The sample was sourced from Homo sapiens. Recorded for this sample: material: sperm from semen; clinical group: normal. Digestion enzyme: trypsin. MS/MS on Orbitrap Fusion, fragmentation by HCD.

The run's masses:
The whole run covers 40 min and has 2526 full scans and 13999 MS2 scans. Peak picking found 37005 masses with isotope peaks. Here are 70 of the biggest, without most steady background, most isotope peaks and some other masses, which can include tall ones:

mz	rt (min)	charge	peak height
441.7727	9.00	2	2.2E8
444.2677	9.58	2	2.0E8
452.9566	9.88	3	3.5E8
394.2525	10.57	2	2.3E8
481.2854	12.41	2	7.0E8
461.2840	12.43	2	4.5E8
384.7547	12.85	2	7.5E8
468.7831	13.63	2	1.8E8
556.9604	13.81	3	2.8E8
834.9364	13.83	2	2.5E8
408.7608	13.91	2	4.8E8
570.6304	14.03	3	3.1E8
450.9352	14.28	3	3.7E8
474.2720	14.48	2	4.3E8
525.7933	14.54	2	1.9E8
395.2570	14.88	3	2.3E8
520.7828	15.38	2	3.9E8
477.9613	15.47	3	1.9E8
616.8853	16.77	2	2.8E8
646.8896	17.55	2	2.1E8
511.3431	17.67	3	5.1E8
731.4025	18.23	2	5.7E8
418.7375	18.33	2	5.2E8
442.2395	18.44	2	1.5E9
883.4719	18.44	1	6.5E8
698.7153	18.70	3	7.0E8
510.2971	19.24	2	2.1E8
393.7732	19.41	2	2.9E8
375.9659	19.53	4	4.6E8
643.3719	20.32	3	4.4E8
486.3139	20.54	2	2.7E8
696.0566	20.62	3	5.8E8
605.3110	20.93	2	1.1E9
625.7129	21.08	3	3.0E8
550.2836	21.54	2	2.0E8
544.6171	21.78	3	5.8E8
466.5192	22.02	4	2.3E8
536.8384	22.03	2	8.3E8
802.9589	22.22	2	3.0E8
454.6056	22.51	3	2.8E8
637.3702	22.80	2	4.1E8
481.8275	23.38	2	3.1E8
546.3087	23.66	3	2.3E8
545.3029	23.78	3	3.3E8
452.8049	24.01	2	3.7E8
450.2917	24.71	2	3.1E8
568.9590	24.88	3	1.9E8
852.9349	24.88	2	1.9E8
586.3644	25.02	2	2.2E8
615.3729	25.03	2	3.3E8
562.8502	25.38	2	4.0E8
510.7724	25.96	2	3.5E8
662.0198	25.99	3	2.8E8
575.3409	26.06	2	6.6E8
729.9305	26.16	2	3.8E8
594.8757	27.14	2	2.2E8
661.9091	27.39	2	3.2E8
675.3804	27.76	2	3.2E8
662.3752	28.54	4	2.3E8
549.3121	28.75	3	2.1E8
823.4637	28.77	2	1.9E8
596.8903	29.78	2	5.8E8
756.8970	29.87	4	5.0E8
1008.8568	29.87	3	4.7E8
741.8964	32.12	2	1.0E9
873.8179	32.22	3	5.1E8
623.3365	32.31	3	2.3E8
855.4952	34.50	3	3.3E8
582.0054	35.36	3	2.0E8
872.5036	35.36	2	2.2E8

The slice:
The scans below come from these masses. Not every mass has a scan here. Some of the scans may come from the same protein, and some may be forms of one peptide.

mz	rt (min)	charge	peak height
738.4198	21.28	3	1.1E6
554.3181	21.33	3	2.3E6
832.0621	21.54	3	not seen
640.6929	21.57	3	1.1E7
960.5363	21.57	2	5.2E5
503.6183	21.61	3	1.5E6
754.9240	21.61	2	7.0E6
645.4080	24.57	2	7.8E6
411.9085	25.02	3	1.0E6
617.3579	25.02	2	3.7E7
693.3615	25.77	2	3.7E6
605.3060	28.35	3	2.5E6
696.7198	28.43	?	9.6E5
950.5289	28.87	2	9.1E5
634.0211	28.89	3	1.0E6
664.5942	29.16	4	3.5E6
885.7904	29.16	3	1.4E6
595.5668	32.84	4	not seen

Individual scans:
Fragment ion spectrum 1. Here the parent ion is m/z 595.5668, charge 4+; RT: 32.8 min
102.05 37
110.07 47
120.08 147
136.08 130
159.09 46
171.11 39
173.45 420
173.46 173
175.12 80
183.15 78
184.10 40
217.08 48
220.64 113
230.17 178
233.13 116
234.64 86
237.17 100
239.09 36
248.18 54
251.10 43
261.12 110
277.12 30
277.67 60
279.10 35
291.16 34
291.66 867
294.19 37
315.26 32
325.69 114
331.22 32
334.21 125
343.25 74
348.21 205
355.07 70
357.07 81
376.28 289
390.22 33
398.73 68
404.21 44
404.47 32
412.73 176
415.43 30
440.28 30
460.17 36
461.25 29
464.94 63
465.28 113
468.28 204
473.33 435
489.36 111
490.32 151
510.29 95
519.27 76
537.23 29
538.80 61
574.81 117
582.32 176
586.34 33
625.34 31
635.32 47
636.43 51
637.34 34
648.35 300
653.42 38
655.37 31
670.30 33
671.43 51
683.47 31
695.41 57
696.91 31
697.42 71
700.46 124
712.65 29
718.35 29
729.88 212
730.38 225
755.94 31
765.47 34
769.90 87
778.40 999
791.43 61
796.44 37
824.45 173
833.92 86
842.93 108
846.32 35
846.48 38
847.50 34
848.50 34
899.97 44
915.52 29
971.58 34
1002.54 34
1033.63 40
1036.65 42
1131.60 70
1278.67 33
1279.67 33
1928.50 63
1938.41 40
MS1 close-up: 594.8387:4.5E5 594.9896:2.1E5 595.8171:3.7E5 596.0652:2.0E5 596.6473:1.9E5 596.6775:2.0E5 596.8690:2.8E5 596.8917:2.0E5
Peak assignments: 175.12 y1, 510.29 y8(2+), 574.81 y9(2+), 648.35 y10(2+), 729.88 y11(2+), 778.40 y12(2+), 519.27 y12(3+), 842.93 y13(2+), 331.22 b1, 468.28 b2, 234.64 b2(2+), 582.32 b3, 291.66 b3(2+), 695.41 b4, 348.21 b4(2+), 824.45 b5, 412.73 b5(2+), 461.25 b6(2+), 655.37 y5-NH3, 915.52 y7-NH3, 1002.54 y8-NH3, 1131.60 y9-NH3, 1278.67 y10-NH3, 769.90 y12-NH3(2+), 833.92 y13-H2O(2+), 404.21 b5-NH3(2+), 440.28 a2, 217.08 int. ES, 233.13 int. PY-CO, 261.12 int. PY, 277.12 int. FE, 537.23 int. EPYF, 102.05 imm E, 110.07 imm H, 120.08 imm F, 136.08 imm Y, 230.17 tag ion, 730.38 y11(2+) isotope, 1279.67 y10-NH3 isotope
Putative peptide: [TMT6plex]-THNLEPYFESFINNLRR [0.99]
Protein: Keratin, type II cytoskeletal 1 (KRT1, P04264) (or a close relative), a common contaminant

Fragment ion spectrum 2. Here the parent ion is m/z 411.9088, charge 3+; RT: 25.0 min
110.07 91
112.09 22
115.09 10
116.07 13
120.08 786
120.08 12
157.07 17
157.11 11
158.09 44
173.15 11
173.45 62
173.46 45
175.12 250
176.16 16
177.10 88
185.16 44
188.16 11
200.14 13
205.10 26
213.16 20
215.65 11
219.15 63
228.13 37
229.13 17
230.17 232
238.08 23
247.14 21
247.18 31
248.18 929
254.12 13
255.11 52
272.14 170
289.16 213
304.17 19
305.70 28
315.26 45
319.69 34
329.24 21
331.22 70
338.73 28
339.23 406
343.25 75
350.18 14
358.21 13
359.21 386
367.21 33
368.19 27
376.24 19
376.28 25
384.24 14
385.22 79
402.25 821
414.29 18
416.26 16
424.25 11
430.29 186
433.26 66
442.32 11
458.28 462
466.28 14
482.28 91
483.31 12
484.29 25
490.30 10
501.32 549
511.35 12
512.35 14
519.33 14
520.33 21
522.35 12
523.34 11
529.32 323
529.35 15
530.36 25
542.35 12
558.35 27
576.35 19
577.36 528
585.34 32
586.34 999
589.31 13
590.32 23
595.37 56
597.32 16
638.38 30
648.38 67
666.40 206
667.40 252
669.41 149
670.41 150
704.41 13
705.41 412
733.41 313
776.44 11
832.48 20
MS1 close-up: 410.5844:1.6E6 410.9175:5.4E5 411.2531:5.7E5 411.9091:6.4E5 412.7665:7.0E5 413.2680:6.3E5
Peak assignments: 175.12 y1, 289.16 y2, 402.25 y3, 501.32 y4, 648.38 y5, 705.41 y6, 776.44 y7, 359.21 b1, 458.28 b2, 529.32 b3, 586.34 b4, 733.41 b5, 832.48 b6, 157.11 y1-H2O, 158.09 y1-NH3, 272.14 y2-NH3, 384.24 y3-H2O, 385.22 y3-NH3, 484.29 y4-NH3, 331.22 a1, 430.29 a2, 558.35 a4, 177.10 int. GF-CO, 185.16 int. VL-CO, 200.14 int. LN-CO, 205.10 int. GF, 213.16 int. VL, 219.15 int. FV-CO, 228.13 int. LN, 247.14 int. FV, 304.17 int. GFV, 112.09 imm R-NH3, 120.08 imm F, 230.17 tag ion
Putative peptide: [TMT6plex]-EVAGFVLNR [0.99]
Protein: Lambda-crystallin homolog (CRYL1, Q9Y2S2)

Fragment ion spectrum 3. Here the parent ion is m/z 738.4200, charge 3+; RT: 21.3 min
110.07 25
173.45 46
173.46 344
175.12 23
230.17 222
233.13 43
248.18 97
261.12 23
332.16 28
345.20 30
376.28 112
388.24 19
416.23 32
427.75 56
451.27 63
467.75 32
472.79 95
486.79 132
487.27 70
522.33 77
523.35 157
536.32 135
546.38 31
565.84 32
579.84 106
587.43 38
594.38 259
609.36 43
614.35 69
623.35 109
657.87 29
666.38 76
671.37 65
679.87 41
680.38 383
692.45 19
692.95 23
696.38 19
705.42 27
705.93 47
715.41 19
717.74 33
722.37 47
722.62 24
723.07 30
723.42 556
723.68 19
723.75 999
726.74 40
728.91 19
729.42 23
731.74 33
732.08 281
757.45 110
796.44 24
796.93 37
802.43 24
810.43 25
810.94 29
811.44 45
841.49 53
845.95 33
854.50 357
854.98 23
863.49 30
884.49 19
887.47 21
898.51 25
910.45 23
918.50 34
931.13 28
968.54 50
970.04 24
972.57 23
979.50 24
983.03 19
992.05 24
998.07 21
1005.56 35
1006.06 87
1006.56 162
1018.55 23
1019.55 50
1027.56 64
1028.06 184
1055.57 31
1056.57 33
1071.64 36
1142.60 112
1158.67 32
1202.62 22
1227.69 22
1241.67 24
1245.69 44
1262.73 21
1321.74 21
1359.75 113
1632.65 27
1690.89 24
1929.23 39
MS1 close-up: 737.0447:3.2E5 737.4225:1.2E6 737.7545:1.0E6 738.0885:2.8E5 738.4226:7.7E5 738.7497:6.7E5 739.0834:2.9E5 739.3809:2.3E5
Peak assignments: 376.28 y1, 523.35 y2, 594.38 y3, 757.45 y4, 854.50 y5, 427.75 y5(2+), 968.54 y6, 1055.57 y7, 1142.60 y8, 1241.67 y9, 587.43 b1, 451.27 b4(2+), 972.57 b5, 486.79 b5(2+), 1071.64 b6, 536.32 b6(2+), 1158.67 b7, 579.84 b7(2+), 1245.69 b8, 623.35 b8(2+), 1359.75 b9, 680.38 b9(2+), 728.91 b10(2+), 810.43 b11(2+), 1690.89 b12, 845.95 b12(2+), 1227.69 b8-H2O, 614.35 b8-H2O(2+), 671.37 b9-H2O(2+), 332.16 int. PYA, 230.17 tag ion, 810.94 b11(2+) isotope, 811.44 b11(2+) 2nd isotope, 1056.57 y7 isotope
Putative peptide: [TMT6plex]-K[TMT6plex]GPC[Carbamidomethyl]AVSSNPYAFK[TMT6plex] [0.99]
Protein: Terminal uridylyltransferase 7 (TUT7, Q5VYS8)

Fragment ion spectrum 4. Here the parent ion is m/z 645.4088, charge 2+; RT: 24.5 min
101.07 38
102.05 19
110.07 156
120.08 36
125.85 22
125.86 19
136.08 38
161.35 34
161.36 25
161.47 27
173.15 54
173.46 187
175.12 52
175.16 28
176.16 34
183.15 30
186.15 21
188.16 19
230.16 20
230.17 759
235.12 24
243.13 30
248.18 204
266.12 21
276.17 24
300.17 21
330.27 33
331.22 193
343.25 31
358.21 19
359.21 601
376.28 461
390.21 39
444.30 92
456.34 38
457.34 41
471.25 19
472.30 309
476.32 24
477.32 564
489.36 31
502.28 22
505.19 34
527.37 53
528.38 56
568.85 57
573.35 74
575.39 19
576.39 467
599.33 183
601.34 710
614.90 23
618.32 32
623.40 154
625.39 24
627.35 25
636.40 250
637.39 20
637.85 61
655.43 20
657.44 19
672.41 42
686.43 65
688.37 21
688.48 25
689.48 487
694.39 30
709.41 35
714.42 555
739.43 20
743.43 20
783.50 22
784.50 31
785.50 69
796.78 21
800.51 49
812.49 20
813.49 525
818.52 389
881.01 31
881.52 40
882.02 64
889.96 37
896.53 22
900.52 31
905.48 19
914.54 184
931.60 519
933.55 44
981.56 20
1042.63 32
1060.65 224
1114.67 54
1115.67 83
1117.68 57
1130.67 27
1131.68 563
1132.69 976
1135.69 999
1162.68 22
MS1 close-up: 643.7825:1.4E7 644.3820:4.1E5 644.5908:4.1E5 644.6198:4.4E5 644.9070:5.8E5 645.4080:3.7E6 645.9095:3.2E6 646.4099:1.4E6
Peak assignments: 376.28 y1, 477.32 y2, 576.39 y3, 689.48 y4, 818.52 y5, 931.60 y6, 359.21 b1, 472.30 b2, 601.34 b3, 714.42 b4, 813.49 b5, 914.54 b6, 800.51 y5-H2O, 896.53 b6-H2O, 331.22 a1, 444.30 a2, 573.35 a3, 686.43 a4, 636.40 precursor-H2O(2+), 243.13 int. LE, 102.05 imm E, 230.17 tag ion
Putative peptide: [TMT6plex]-ELELVTK[TMT6plex] [0.99]
Protein: Beta-hexosaminidase subunit alpha (HEXA, P06865)
Likely also present: [TMT6plex]-TLLDIDNTR/2 at m/z 645.37, with 175.12 y1, 276.17 y2, 390.21 y3, 618.32 y5, 672.41 b4, 785.50 b5, 900.52 b6

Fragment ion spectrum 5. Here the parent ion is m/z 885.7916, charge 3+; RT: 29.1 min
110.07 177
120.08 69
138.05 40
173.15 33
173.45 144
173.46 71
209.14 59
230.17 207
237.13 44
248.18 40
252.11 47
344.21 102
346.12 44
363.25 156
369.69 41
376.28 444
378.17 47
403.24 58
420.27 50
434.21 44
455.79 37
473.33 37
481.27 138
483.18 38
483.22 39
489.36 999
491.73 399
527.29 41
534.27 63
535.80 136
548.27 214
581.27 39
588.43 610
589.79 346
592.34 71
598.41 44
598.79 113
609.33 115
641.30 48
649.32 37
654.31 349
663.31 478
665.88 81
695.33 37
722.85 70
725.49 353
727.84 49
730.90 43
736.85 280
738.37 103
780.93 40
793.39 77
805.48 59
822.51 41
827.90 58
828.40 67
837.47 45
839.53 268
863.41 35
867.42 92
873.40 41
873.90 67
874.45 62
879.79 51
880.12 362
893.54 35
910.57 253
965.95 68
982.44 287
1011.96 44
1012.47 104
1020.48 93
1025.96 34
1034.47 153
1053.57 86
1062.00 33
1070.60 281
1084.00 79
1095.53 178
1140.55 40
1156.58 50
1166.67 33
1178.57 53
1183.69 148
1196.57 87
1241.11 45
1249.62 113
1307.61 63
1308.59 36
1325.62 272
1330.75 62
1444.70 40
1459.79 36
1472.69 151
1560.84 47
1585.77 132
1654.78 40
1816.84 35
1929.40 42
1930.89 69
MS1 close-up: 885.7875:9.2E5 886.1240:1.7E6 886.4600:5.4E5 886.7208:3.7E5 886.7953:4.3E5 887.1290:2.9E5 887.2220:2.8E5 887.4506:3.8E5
Peak assignments: 376.28 y1, 489.36 y2, 588.43 y3, 725.49 y4, 363.25 y4(2+), 839.53 y5, 420.27 y5(2+), 910.57 y6, 455.79 y6(2+), 1070.60 y7, 535.80 y7(2+), 1183.69 y8, 592.34 y8(2+), 1330.75 y9, 665.88 y9(2+), 1459.79 y10, 1560.84 y11, 780.93 y11(2+), 837.47 y12(2+), 1156.58 y17(2+), 344.21 b1, 481.27 b2, 609.33 b3, 738.37 b4, 369.69 b4(2+), 867.42 b5, 434.21 b5(2+), 982.44 b6, 491.73 b6(2+), 1095.53 b7, 548.27 b7(2+), 1196.57 b8, 598.79 b8(2+), 1325.62 b9, 663.31 b9(2+), 1472.69 b10, 736.85 b10(2+), 1585.77 b11, 793.39 b11(2+), 873.40 b12(2+), 1816.84 b13, 1930.89 b14, 965.95 b14(2+), 1034.47 b15(2+), 1084.00 b16(2+), 1140.55 b17(2+), 822.51 y5-NH3, 893.54 y6-NH3, 1053.57 y7-NH3, 527.29 y7-NH3(2+), 483.22 b6-NH3(2+), 1178.57 b8-H2O, 589.79 b8-H2O(2+), 1307.61 b9-H2O, 1308.59 b9-NH3, 654.31 b9-H2O(2+), 727.84 b10-H2O(2+), 1025.96 b15-NH3(2+), 1444.70 a10, 879.79 precursor-H2O(3+), 880.12 precursor-NH3(3+), 209.14 int. HV-CO, 237.13 int. HV, 252.11 int. NH, 346.12 int. C[Carbamidomethyl]AN, 378.17 int. TEF, 483.18 int. C[Carbamidomethyl]ANH, 110.07 imm H, 120.08 imm F, 230.17 tag ion, 873.90 b12(2+) isotope
Putative peptide: [TMT6plex]-NHQEEDLTEFLC[Carbamidomethyl]ANHVLK[TMT6plex] [0.99]
Protein: Protein canopy homolog 3 (CNPY3, Q9BT09)

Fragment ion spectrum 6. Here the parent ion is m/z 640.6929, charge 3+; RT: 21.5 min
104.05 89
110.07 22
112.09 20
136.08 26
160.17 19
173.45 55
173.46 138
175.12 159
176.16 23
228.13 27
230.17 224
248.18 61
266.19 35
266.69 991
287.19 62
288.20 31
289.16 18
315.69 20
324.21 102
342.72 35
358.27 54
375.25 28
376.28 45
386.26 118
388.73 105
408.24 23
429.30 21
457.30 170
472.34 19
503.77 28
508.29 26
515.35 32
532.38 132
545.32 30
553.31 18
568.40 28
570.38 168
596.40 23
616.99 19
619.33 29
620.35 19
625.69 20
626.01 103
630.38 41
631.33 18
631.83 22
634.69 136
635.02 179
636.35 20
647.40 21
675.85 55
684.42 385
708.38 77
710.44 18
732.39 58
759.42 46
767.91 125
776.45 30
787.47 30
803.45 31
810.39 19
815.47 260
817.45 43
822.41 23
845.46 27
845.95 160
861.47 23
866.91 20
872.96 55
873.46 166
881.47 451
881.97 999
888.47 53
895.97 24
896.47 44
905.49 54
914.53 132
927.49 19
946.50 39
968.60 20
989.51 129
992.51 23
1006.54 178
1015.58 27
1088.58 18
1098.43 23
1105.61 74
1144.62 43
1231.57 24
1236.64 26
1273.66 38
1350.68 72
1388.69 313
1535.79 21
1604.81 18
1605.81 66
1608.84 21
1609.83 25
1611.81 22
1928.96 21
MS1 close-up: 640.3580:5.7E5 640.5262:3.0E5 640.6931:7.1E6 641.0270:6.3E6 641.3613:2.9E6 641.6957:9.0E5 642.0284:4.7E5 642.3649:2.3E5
Peak assignments: 175.12 y1, 532.38 y2, 266.69 y2(2+), 647.40 y3, 324.21 y3(2+), 776.45 y4, 388.73 y4(2+), 905.49 y5, 1006.54 y6, 503.77 y6(2+), 1105.61 y7, 553.31 y7(2+), 1236.64 y8, 1350.68 y9, 675.85 y9(2+), 732.39 y10(2+), 767.91 y11(2+), 817.45 y12(2+), 287.19 b1, 386.26 b2, 457.30 b3, 570.38 b4, 684.42 b5, 815.47 b6, 914.53 b7, 1015.58 b8, 1144.62 b9, 1273.66 b10, 1388.69 b11, 515.35 y2-NH3, 630.38 y3-NH3, 315.69 y3-NH3(2+), 759.42 y4-NH3, 888.47 y5-NH3, 989.51 y6-NH3, 1088.58 y7-NH3, 358.27 a2, 429.30 a3, 787.47 a6, 634.69 precursor-H2O(3+), 635.02 precursor-NH3(3+), 228.13 int. IN, 104.05 imm M, 112.09 imm R-NH3, 230.17 tag ion
Putative peptide: [TMT6plex]-GVAINMVTEEDK[TMT6plex]R [0.99]
Protein: Eukaryotic initiation factor 4A-I (EIF4A1, P60842)

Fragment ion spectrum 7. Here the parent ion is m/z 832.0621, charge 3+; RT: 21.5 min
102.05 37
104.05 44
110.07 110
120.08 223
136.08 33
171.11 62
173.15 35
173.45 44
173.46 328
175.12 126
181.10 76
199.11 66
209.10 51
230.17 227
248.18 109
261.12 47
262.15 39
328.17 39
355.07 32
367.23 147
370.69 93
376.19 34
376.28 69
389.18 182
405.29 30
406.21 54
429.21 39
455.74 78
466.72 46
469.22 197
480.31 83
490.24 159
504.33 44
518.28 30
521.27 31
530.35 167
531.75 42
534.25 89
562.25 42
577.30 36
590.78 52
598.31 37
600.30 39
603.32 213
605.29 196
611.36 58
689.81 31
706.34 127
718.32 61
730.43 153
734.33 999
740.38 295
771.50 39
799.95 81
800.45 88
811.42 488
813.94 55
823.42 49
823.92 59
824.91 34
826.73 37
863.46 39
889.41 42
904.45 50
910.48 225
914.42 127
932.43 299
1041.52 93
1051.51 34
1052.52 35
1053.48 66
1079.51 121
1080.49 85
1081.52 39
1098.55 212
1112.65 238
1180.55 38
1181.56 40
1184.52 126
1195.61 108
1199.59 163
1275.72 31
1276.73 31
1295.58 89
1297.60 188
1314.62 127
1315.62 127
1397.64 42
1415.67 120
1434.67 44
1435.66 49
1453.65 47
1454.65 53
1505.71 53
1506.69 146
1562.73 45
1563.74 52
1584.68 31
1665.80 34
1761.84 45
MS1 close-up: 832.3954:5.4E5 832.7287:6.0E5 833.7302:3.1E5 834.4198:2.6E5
Peak assignments: 175.12 y1, 262.15 y2, 376.19 y3, 490.24 y4, 603.32 y5, 740.38 y6, 370.69 y6(2+), 811.42 y7, 406.21 y7(2+), 910.48 y8, 455.74 y8(2+), 1041.52 y9, 521.27 y9(2+), 1098.55 y10, 1199.59 y11, 600.30 y11(2+), 1314.62 y12, 1415.67 y13, 1562.73 y14, 534.25 b3, 605.29 b4, 734.33 b5, 932.43 b7, 1079.51 b8, 1180.55 b9, 1295.58 b10, 1453.65 b12, 1584.68 b13, 1081.52 y10-NH3, 1297.60 y12-NH3, 914.42 b7-H2O, 577.30 a4, 706.34 a5, 904.45 a7, 1051.51 a8, 171.11 int. VA, 181.10 int. PT-H2O, 199.11 int. PT, 209.10 int. AH, 389.18 int. TGMV, 429.21 int. INNS, 562.25 int. PTFTD, 102.05 imm E, 104.05 imm M, 110.07 imm H, 120.08 imm F, 230.17 tag ion, 1181.56 b9 isotope, 1315.62 y12 isotope, 1454.65 b12 isotope, 1563.74 y14 isotope
Putative peptide: [TMT6plex]-GSC[Carbamidomethyl]AEPTFTDTGMVAHINNSR [0.99]
Protein: Calpain-11 (CAPN11, Q9UMQ6)
Likely also present: [TMT6plex]-HIMGQNVADYMR/2 at m/z 832.42, with 469.22 y3, 480.31 b2, 611.36 b3, 1053.48 y9, 1184.52 y10, 1195.61 b9

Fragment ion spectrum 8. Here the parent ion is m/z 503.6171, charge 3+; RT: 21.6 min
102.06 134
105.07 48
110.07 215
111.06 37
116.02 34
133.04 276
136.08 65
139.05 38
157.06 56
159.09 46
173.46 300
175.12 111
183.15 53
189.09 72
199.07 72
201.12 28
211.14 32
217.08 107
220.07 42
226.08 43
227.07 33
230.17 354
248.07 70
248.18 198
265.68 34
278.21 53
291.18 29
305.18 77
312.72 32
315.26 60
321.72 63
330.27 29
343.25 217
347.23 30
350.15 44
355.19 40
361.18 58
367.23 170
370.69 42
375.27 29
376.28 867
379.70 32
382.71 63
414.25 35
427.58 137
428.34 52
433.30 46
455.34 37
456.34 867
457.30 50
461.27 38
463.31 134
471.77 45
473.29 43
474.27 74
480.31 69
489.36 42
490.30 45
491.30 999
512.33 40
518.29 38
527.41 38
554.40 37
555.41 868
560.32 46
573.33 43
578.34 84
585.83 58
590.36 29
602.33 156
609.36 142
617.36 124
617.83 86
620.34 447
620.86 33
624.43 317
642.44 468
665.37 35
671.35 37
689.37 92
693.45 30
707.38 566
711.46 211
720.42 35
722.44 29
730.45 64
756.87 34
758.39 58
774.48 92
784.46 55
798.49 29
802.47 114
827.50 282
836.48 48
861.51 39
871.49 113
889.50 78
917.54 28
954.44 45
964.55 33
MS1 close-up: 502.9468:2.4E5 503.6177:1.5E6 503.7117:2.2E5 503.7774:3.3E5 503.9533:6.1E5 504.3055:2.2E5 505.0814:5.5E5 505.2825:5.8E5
Peak assignments: 376.28 y1, 491.30 y2, 620.34 y3, 707.38 y4, 954.44 y6, 343.25 b1, 456.34 b2, 555.41 b3, 642.44 b4, 802.47 b5, 889.50 b6, 473.29 y2-H2O, 602.33 y3-H2O, 689.37 y4-H2O, 624.43 b4-H2O, 784.46 b5-H2O, 871.49 b6-H2O, 315.26 a1, 428.34 a2, 527.41 a3, 774.48 a5, 861.51 a6, 189.09 int. SE-CO, 199.07 int. SE-H2O, 217.08 int. SE, 220.07 int. SC[Carbamidomethyl]-CO, 248.07 int. SC[Carbamidomethyl], 102.06 imm E, 133.04 imm C(cam), 230.17 tag ion
Putative peptide: [TMT6plex]-LIVSC[Carbamidomethyl]SEDK[TMT6plex] [0.99]
Protein: POC1 centriolar protein homolog B (POC1B, Q8TC44)
Likely also present: [TMT6plex]-HLEINPDHPIVETLR/4 at m/z 503.78, with 175.12 y1, 480.31 b2, 518.29 y4, 609.36 b3, 617.36 y5, 722.44 b4, 730.45 y6, 827.50 y7, 836.48 b5, 964.55 y8

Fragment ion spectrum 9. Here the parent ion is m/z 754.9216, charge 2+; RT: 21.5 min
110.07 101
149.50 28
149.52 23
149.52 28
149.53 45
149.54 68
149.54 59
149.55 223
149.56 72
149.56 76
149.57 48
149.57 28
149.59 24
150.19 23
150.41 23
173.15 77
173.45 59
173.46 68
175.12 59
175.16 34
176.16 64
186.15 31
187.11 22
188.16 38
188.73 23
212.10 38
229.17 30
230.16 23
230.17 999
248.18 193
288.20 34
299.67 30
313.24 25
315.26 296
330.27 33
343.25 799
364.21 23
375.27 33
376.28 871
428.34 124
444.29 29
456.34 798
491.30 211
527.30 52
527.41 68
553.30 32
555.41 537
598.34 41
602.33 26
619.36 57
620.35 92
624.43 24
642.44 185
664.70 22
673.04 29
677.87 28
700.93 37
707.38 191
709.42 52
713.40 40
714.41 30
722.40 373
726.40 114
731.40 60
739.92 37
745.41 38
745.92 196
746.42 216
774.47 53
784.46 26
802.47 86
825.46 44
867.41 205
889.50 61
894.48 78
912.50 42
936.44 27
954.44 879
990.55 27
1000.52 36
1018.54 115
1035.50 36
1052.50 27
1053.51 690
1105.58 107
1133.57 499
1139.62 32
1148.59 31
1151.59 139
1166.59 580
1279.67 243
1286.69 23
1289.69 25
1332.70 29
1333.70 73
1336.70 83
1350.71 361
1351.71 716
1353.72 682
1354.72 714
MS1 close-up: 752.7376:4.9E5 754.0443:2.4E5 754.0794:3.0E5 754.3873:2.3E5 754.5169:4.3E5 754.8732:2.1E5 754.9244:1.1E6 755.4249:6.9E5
The same neutral mass as scan 8, in a different charge state and at about the same time. The peaks in common include scan 8's b4, b5, b6, y1, y2, y3, y4 and y6.
Peak assignments: 376.28 y1, 491.30 y2, 620.35 y3, 707.38 y4, 867.41 y5, 954.44 y6, 1053.51 y7, 1166.59 y8, 343.25 b1, 456.34 b2, 555.41 b3, 642.44 b4, 802.47 b5, 889.50 b6, 1018.54 b7, 1133.57 b8, 602.33 y3-H2O, 936.44 y6-H2O, 1035.50 y7-H2O, 1148.59 y8-H2O, 624.43 b4-H2O, 784.46 b5-H2O, 315.26 a1, 428.34 a2, 527.41 a3, 774.47 a5, 990.55 a7, 745.92 precursor-H2O(2+), 187.11 int. VS, 230.17 tag ion, 746.42 precursor-H2O(2+) isotope
Putative peptide: [TMT6plex]-LIVSC[Carbamidomethyl]SEDK[TMT6plex] [0.99]
Protein: POC1 centriolar protein homolog B (POC1B, Q8TC44)

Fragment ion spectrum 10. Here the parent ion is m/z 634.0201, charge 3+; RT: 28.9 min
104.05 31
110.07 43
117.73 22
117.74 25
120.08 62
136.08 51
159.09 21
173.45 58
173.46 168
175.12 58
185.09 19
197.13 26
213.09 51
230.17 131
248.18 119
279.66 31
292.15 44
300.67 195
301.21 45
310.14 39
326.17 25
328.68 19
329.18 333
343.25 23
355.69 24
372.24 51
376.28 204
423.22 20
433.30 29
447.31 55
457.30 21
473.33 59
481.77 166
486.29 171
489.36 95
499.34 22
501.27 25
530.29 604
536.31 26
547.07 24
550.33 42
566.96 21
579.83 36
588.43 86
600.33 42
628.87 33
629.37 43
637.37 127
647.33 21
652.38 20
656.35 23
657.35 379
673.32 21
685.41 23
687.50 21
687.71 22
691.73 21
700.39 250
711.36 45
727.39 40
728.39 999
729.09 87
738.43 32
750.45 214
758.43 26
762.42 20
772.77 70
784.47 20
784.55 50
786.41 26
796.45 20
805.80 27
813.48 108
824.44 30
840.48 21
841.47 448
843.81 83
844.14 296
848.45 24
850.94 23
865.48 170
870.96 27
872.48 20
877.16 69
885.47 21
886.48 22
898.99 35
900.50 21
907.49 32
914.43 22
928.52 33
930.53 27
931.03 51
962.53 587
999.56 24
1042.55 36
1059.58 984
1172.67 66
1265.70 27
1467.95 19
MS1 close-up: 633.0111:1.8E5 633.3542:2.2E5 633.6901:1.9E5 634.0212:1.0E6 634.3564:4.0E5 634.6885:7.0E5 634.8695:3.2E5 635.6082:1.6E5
Peak assignments: 175.12 y1, 550.33 y4, 637.37 y5, 750.45 y6, 865.48 y7, 962.53 y8, 481.77 y8(2+), 1059.58 y9, 530.29 y9(2+), 1172.67 y10, 301.21 b1, 372.24 b2, 486.29 b3, 600.33 b4, 657.35 b5, 728.39 b6, 841.47 b7, 848.45 y7-NH3, 1042.55 y9-NH3, 711.36 b6-NH3, 824.44 b7-NH3, 700.39 a6, 813.48 a7, 185.09 int. PD-CO, 213.09 int. PD, 310.14 int. PPD, 326.17 int. PDL, 423.22 int. LPPD, 673.32 int. PPDLSY, 136.08 imm Y, 230.17 tag ion
Putative peptide: [TMT6plex]-AANNGALPPDLSYIVR [0.99]
Protein: Cytochrome c1, heme protein, mitochondrial (CYC1, P08574)

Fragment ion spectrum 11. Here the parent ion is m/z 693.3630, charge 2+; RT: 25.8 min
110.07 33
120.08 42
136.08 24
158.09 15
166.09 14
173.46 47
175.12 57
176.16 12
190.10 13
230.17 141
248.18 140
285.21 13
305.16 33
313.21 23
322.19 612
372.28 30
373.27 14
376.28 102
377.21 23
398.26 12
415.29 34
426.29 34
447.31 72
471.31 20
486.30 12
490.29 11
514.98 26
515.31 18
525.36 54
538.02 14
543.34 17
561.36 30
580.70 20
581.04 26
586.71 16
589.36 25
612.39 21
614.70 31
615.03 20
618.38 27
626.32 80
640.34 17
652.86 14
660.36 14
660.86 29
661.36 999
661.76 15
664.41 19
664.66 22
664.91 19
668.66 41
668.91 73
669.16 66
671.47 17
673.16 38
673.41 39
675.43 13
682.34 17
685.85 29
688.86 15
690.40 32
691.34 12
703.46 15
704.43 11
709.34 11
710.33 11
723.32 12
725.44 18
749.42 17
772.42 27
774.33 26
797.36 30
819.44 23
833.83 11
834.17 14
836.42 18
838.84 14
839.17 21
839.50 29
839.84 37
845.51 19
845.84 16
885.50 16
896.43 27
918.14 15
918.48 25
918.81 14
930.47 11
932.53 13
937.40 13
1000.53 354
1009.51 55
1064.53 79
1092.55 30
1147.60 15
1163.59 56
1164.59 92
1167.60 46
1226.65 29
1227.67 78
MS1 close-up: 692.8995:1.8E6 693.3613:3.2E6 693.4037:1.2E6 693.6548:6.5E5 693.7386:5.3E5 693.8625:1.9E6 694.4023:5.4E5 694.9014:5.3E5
Peak assignments: 175.12 y1, 322.19 y2, 710.33 y5, 797.36 y6, 896.43 y7, 1009.51 y8, 377.21 b1, 490.29 b2, 589.36 b3, 836.42 b5, 1064.53 b7, 158.09 y1-NH3, 305.16 y2-NH3, 426.29 b2-CH4SO, 525.36 b3-CH4SO, 612.39 b4-CH4SO, 885.50 b6-CH4SO, 1000.53 b7-CH4SO, 1147.60 b8-CH4SO, 661.36 precursor-CH4SO(2+), 120.08 imm F, 230.17 tag ion
Putative peptide: [TMT6plex]-M[Oxidation]LVSC[Carbamidomethyl]IDFR [0.99]
Protein: Mitochondrial enolase superfamily member 1 (ENOSF1, Q7L5Y1)

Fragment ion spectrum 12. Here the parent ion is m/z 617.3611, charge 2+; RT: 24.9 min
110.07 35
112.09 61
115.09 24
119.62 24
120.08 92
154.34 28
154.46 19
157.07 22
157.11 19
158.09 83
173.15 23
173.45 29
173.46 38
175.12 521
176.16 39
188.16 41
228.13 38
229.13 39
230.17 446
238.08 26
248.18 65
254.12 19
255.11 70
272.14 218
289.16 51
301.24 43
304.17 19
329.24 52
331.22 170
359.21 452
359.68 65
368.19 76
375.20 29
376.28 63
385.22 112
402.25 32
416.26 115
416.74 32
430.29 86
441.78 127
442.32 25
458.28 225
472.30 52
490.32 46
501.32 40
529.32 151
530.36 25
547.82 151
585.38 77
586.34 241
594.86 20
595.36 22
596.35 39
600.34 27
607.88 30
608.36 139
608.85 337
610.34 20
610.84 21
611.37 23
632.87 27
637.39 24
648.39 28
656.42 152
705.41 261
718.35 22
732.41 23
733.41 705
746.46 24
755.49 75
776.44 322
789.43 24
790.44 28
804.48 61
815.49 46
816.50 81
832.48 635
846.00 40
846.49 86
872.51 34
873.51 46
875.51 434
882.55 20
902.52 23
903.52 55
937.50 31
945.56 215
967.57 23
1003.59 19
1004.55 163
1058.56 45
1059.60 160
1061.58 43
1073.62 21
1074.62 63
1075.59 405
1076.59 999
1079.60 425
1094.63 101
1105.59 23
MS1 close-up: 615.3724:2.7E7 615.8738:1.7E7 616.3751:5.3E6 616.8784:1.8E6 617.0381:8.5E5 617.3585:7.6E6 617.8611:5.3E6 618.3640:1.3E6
Same neutral mass as scan 2, at another charge and at about the same time. Recurring here: that scan's b6, y1, y2, y3, y4, y5, y6 and y7.
Peak assignments: 175.12 y1, 289.16 y2, 402.25 y3, 501.32 y4, 648.39 y5, 705.41 y6, 776.44 y7, 875.51 y8, 359.21 b1, 458.28 b2, 529.32 b3, 586.34 b4, 733.41 b5, 832.48 b6, 945.56 b7, 1059.60 b8, 157.11 y1-H2O, 158.09 y1-NH3, 272.14 y2-NH3, 385.22 y3-NH3, 331.22 a1, 430.29 a2, 804.48 a6, 608.36 precursor-H2O(2+), 608.85 precursor-NH3(2+), 228.13 int. LN, 304.17 int. GFV, 375.20 int. VAGF, 112.09 imm R-NH3, 120.08 imm F, 230.17 tag ion
Putative peptide: [TMT6plex]-EVAGFVLNR [0.99]
Protein: Lambda-crystallin homolog (CRYL1, Q9Y2S2)

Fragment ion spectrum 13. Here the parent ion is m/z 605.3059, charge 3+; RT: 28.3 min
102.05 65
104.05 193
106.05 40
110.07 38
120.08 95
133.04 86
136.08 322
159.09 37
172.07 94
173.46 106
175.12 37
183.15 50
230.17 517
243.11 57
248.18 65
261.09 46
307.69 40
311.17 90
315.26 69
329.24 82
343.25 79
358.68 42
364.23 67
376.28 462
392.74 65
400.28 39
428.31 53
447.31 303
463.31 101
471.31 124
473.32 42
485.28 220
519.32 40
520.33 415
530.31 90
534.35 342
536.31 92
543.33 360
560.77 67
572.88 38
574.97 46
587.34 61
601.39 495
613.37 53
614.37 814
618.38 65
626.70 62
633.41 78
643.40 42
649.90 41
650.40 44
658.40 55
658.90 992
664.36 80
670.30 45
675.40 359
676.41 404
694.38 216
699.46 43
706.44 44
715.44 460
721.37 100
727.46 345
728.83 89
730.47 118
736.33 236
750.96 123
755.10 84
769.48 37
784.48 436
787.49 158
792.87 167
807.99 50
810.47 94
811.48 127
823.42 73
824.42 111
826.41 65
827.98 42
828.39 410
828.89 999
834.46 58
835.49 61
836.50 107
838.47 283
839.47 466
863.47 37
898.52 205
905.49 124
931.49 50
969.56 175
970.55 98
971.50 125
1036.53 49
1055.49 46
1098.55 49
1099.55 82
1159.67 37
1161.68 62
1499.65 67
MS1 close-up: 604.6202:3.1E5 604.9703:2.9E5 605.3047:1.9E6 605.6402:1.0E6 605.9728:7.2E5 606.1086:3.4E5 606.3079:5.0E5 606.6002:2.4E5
Peak assignments: 376.28 y1, 447.31 y2, 534.35 y3, 694.38 y4, 736.33 y11(2+), 343.25 b1, 400.28 b2, 471.31 b3, 618.38 b4, 675.40 b5, 838.47 b6, 315.26 a1, 810.47 a6, 104.05 imm M, 120.08 imm F, 133.04 imm C(cam), 136.08 imm Y, 230.17 tag ion
Putative peptide: [TMT6plex]-IGAFGYMEC[Carbamidomethyl]SAK[TMT6plex] and a sodium ion in place of a proton (+21.982 Da), position not fixed by the fragments [0.90]
Protein: Transforming protein RhoA (RHOA, P61586)

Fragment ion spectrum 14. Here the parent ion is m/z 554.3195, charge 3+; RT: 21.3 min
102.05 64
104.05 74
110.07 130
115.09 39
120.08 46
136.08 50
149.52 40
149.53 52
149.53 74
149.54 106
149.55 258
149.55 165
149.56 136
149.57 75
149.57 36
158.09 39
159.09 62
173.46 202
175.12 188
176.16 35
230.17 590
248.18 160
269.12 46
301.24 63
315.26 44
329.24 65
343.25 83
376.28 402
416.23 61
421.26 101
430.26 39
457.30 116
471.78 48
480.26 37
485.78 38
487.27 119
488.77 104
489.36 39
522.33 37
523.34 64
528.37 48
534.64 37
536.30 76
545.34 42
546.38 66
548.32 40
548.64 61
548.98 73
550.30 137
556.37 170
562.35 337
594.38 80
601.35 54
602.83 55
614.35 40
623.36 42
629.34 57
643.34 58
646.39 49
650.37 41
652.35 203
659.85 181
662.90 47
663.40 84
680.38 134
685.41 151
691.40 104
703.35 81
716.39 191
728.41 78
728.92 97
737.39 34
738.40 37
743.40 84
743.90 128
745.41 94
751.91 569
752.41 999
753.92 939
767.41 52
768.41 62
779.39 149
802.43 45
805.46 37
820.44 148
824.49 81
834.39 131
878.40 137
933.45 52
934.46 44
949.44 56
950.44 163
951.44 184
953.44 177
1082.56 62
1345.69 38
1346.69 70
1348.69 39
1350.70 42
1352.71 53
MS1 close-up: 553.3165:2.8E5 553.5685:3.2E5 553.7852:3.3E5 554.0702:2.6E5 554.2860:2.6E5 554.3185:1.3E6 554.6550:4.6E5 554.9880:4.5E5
Peak assignments: 376.28 y1, 562.35 y2, 691.40 y3, 820.44 y4, 488.77 y5(2+), 602.83 y7(2+), 659.85 y8(2+), 343.25 b1, 457.30 b2, 556.37 b3, 685.41 b4, 421.26 b5(2+), 485.78 b6(2+), 550.30 b7(2+), 643.34 b8(2+), 802.43 y4-H2O, 480.26 y5-NH3(2+), 824.49 b5-NH3, 1082.56 b7-NH3, 315.26 a1, 528.37 a3, 548.32 precursor-H2O(3+), 548.64 precursor-NH3(3+), 102.05 imm E, 159.09 imm W, 230.17 tag ion, 548.98 precursor-NH3(3+) isotope
Putative peptide: [TMT6plex]-INVEREEWK[TMT6plex] [0.99]
Protein: Eukaryotic initiation factor 4A-I (EIF4A1, P60842) (or a close relative)

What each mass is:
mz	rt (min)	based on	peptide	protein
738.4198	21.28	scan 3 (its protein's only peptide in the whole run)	[TMT6plex]-K[TMT6plex]GPC[Carbamidomethyl]AVSSNPYAFK[TMT6plex]	TUT7 (rests on one peptide)
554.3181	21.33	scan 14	[TMT6plex]-INVEREEWK[TMT6plex]	EIF4A1 (or a close relative)
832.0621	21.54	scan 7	[TMT6plex]-GSC[Carbamidomethyl]AEPTFTDTGMVAHINNSR	CAPN11
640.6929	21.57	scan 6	[TMT6plex]-GVAINMVTEEDK[TMT6plex]R	EIF4A1
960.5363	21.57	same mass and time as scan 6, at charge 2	[TMT6plex]-GVAINMVTEEDK[TMT6plex]R	EIF4A1
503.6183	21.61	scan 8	[TMT6plex]-LIVSC[Carbamidomethyl]SEDK[TMT6plex]	POC1B
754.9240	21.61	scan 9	[TMT6plex]-LIVSC[Carbamidomethyl]SEDK[TMT6plex]	POC1B
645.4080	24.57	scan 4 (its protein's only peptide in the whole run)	[TMT6plex]-ELELVTK[TMT6plex]	HEXA (rests on one peptide)
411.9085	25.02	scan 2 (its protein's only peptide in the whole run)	[TMT6plex]-EVAGFVLNR	CRYL1 (rests on one peptide)
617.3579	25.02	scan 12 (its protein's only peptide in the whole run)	[TMT6plex]-EVAGFVLNR	CRYL1 (rests on one peptide)
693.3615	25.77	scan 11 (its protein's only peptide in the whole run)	[TMT6plex]-M[Oxidation]LVSC[Carbamidomethyl]IDFR	ENOSF1 (rests on one peptide)
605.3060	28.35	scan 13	[TMT6plex]-IGAFGYMEC[Carbamidomethyl]SAK[TMT6plex] with a sodium ion in place of a proton (+21.982 Da) (unlocalised)	RHOA
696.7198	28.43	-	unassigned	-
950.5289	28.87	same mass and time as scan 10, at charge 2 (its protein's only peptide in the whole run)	[TMT6plex]-AANNGALPPDLSYIVR	CYC1 (rests on one peptide)
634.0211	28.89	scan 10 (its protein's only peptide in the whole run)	[TMT6plex]-AANNGALPPDLSYIVR	CYC1 (rests on one peptide)
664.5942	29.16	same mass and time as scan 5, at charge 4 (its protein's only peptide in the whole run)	[TMT6plex]-NHQEEDLTEFLC[Carbamidomethyl]ANHVLK[TMT6plex]	CNPY3 (rests on one peptide)
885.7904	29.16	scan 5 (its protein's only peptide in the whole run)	[TMT6plex]-NHQEEDLTEFLC[Carbamidomethyl]ANHVLK[TMT6plex]	CNPY3 (rests on one peptide)
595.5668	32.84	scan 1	[TMT6plex]-THNLEPYFESFINNLRR	KRT1 (or a close relative), a contaminant

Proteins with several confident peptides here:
- Scans 6 and 14: 2 peptides of Eukaryotic initiation factor 4A-I (EIF4A1, P60842). These scans cover residues 251-259 and 370-382 of its 406 residues. 1 of the peptides could also come from a close relative.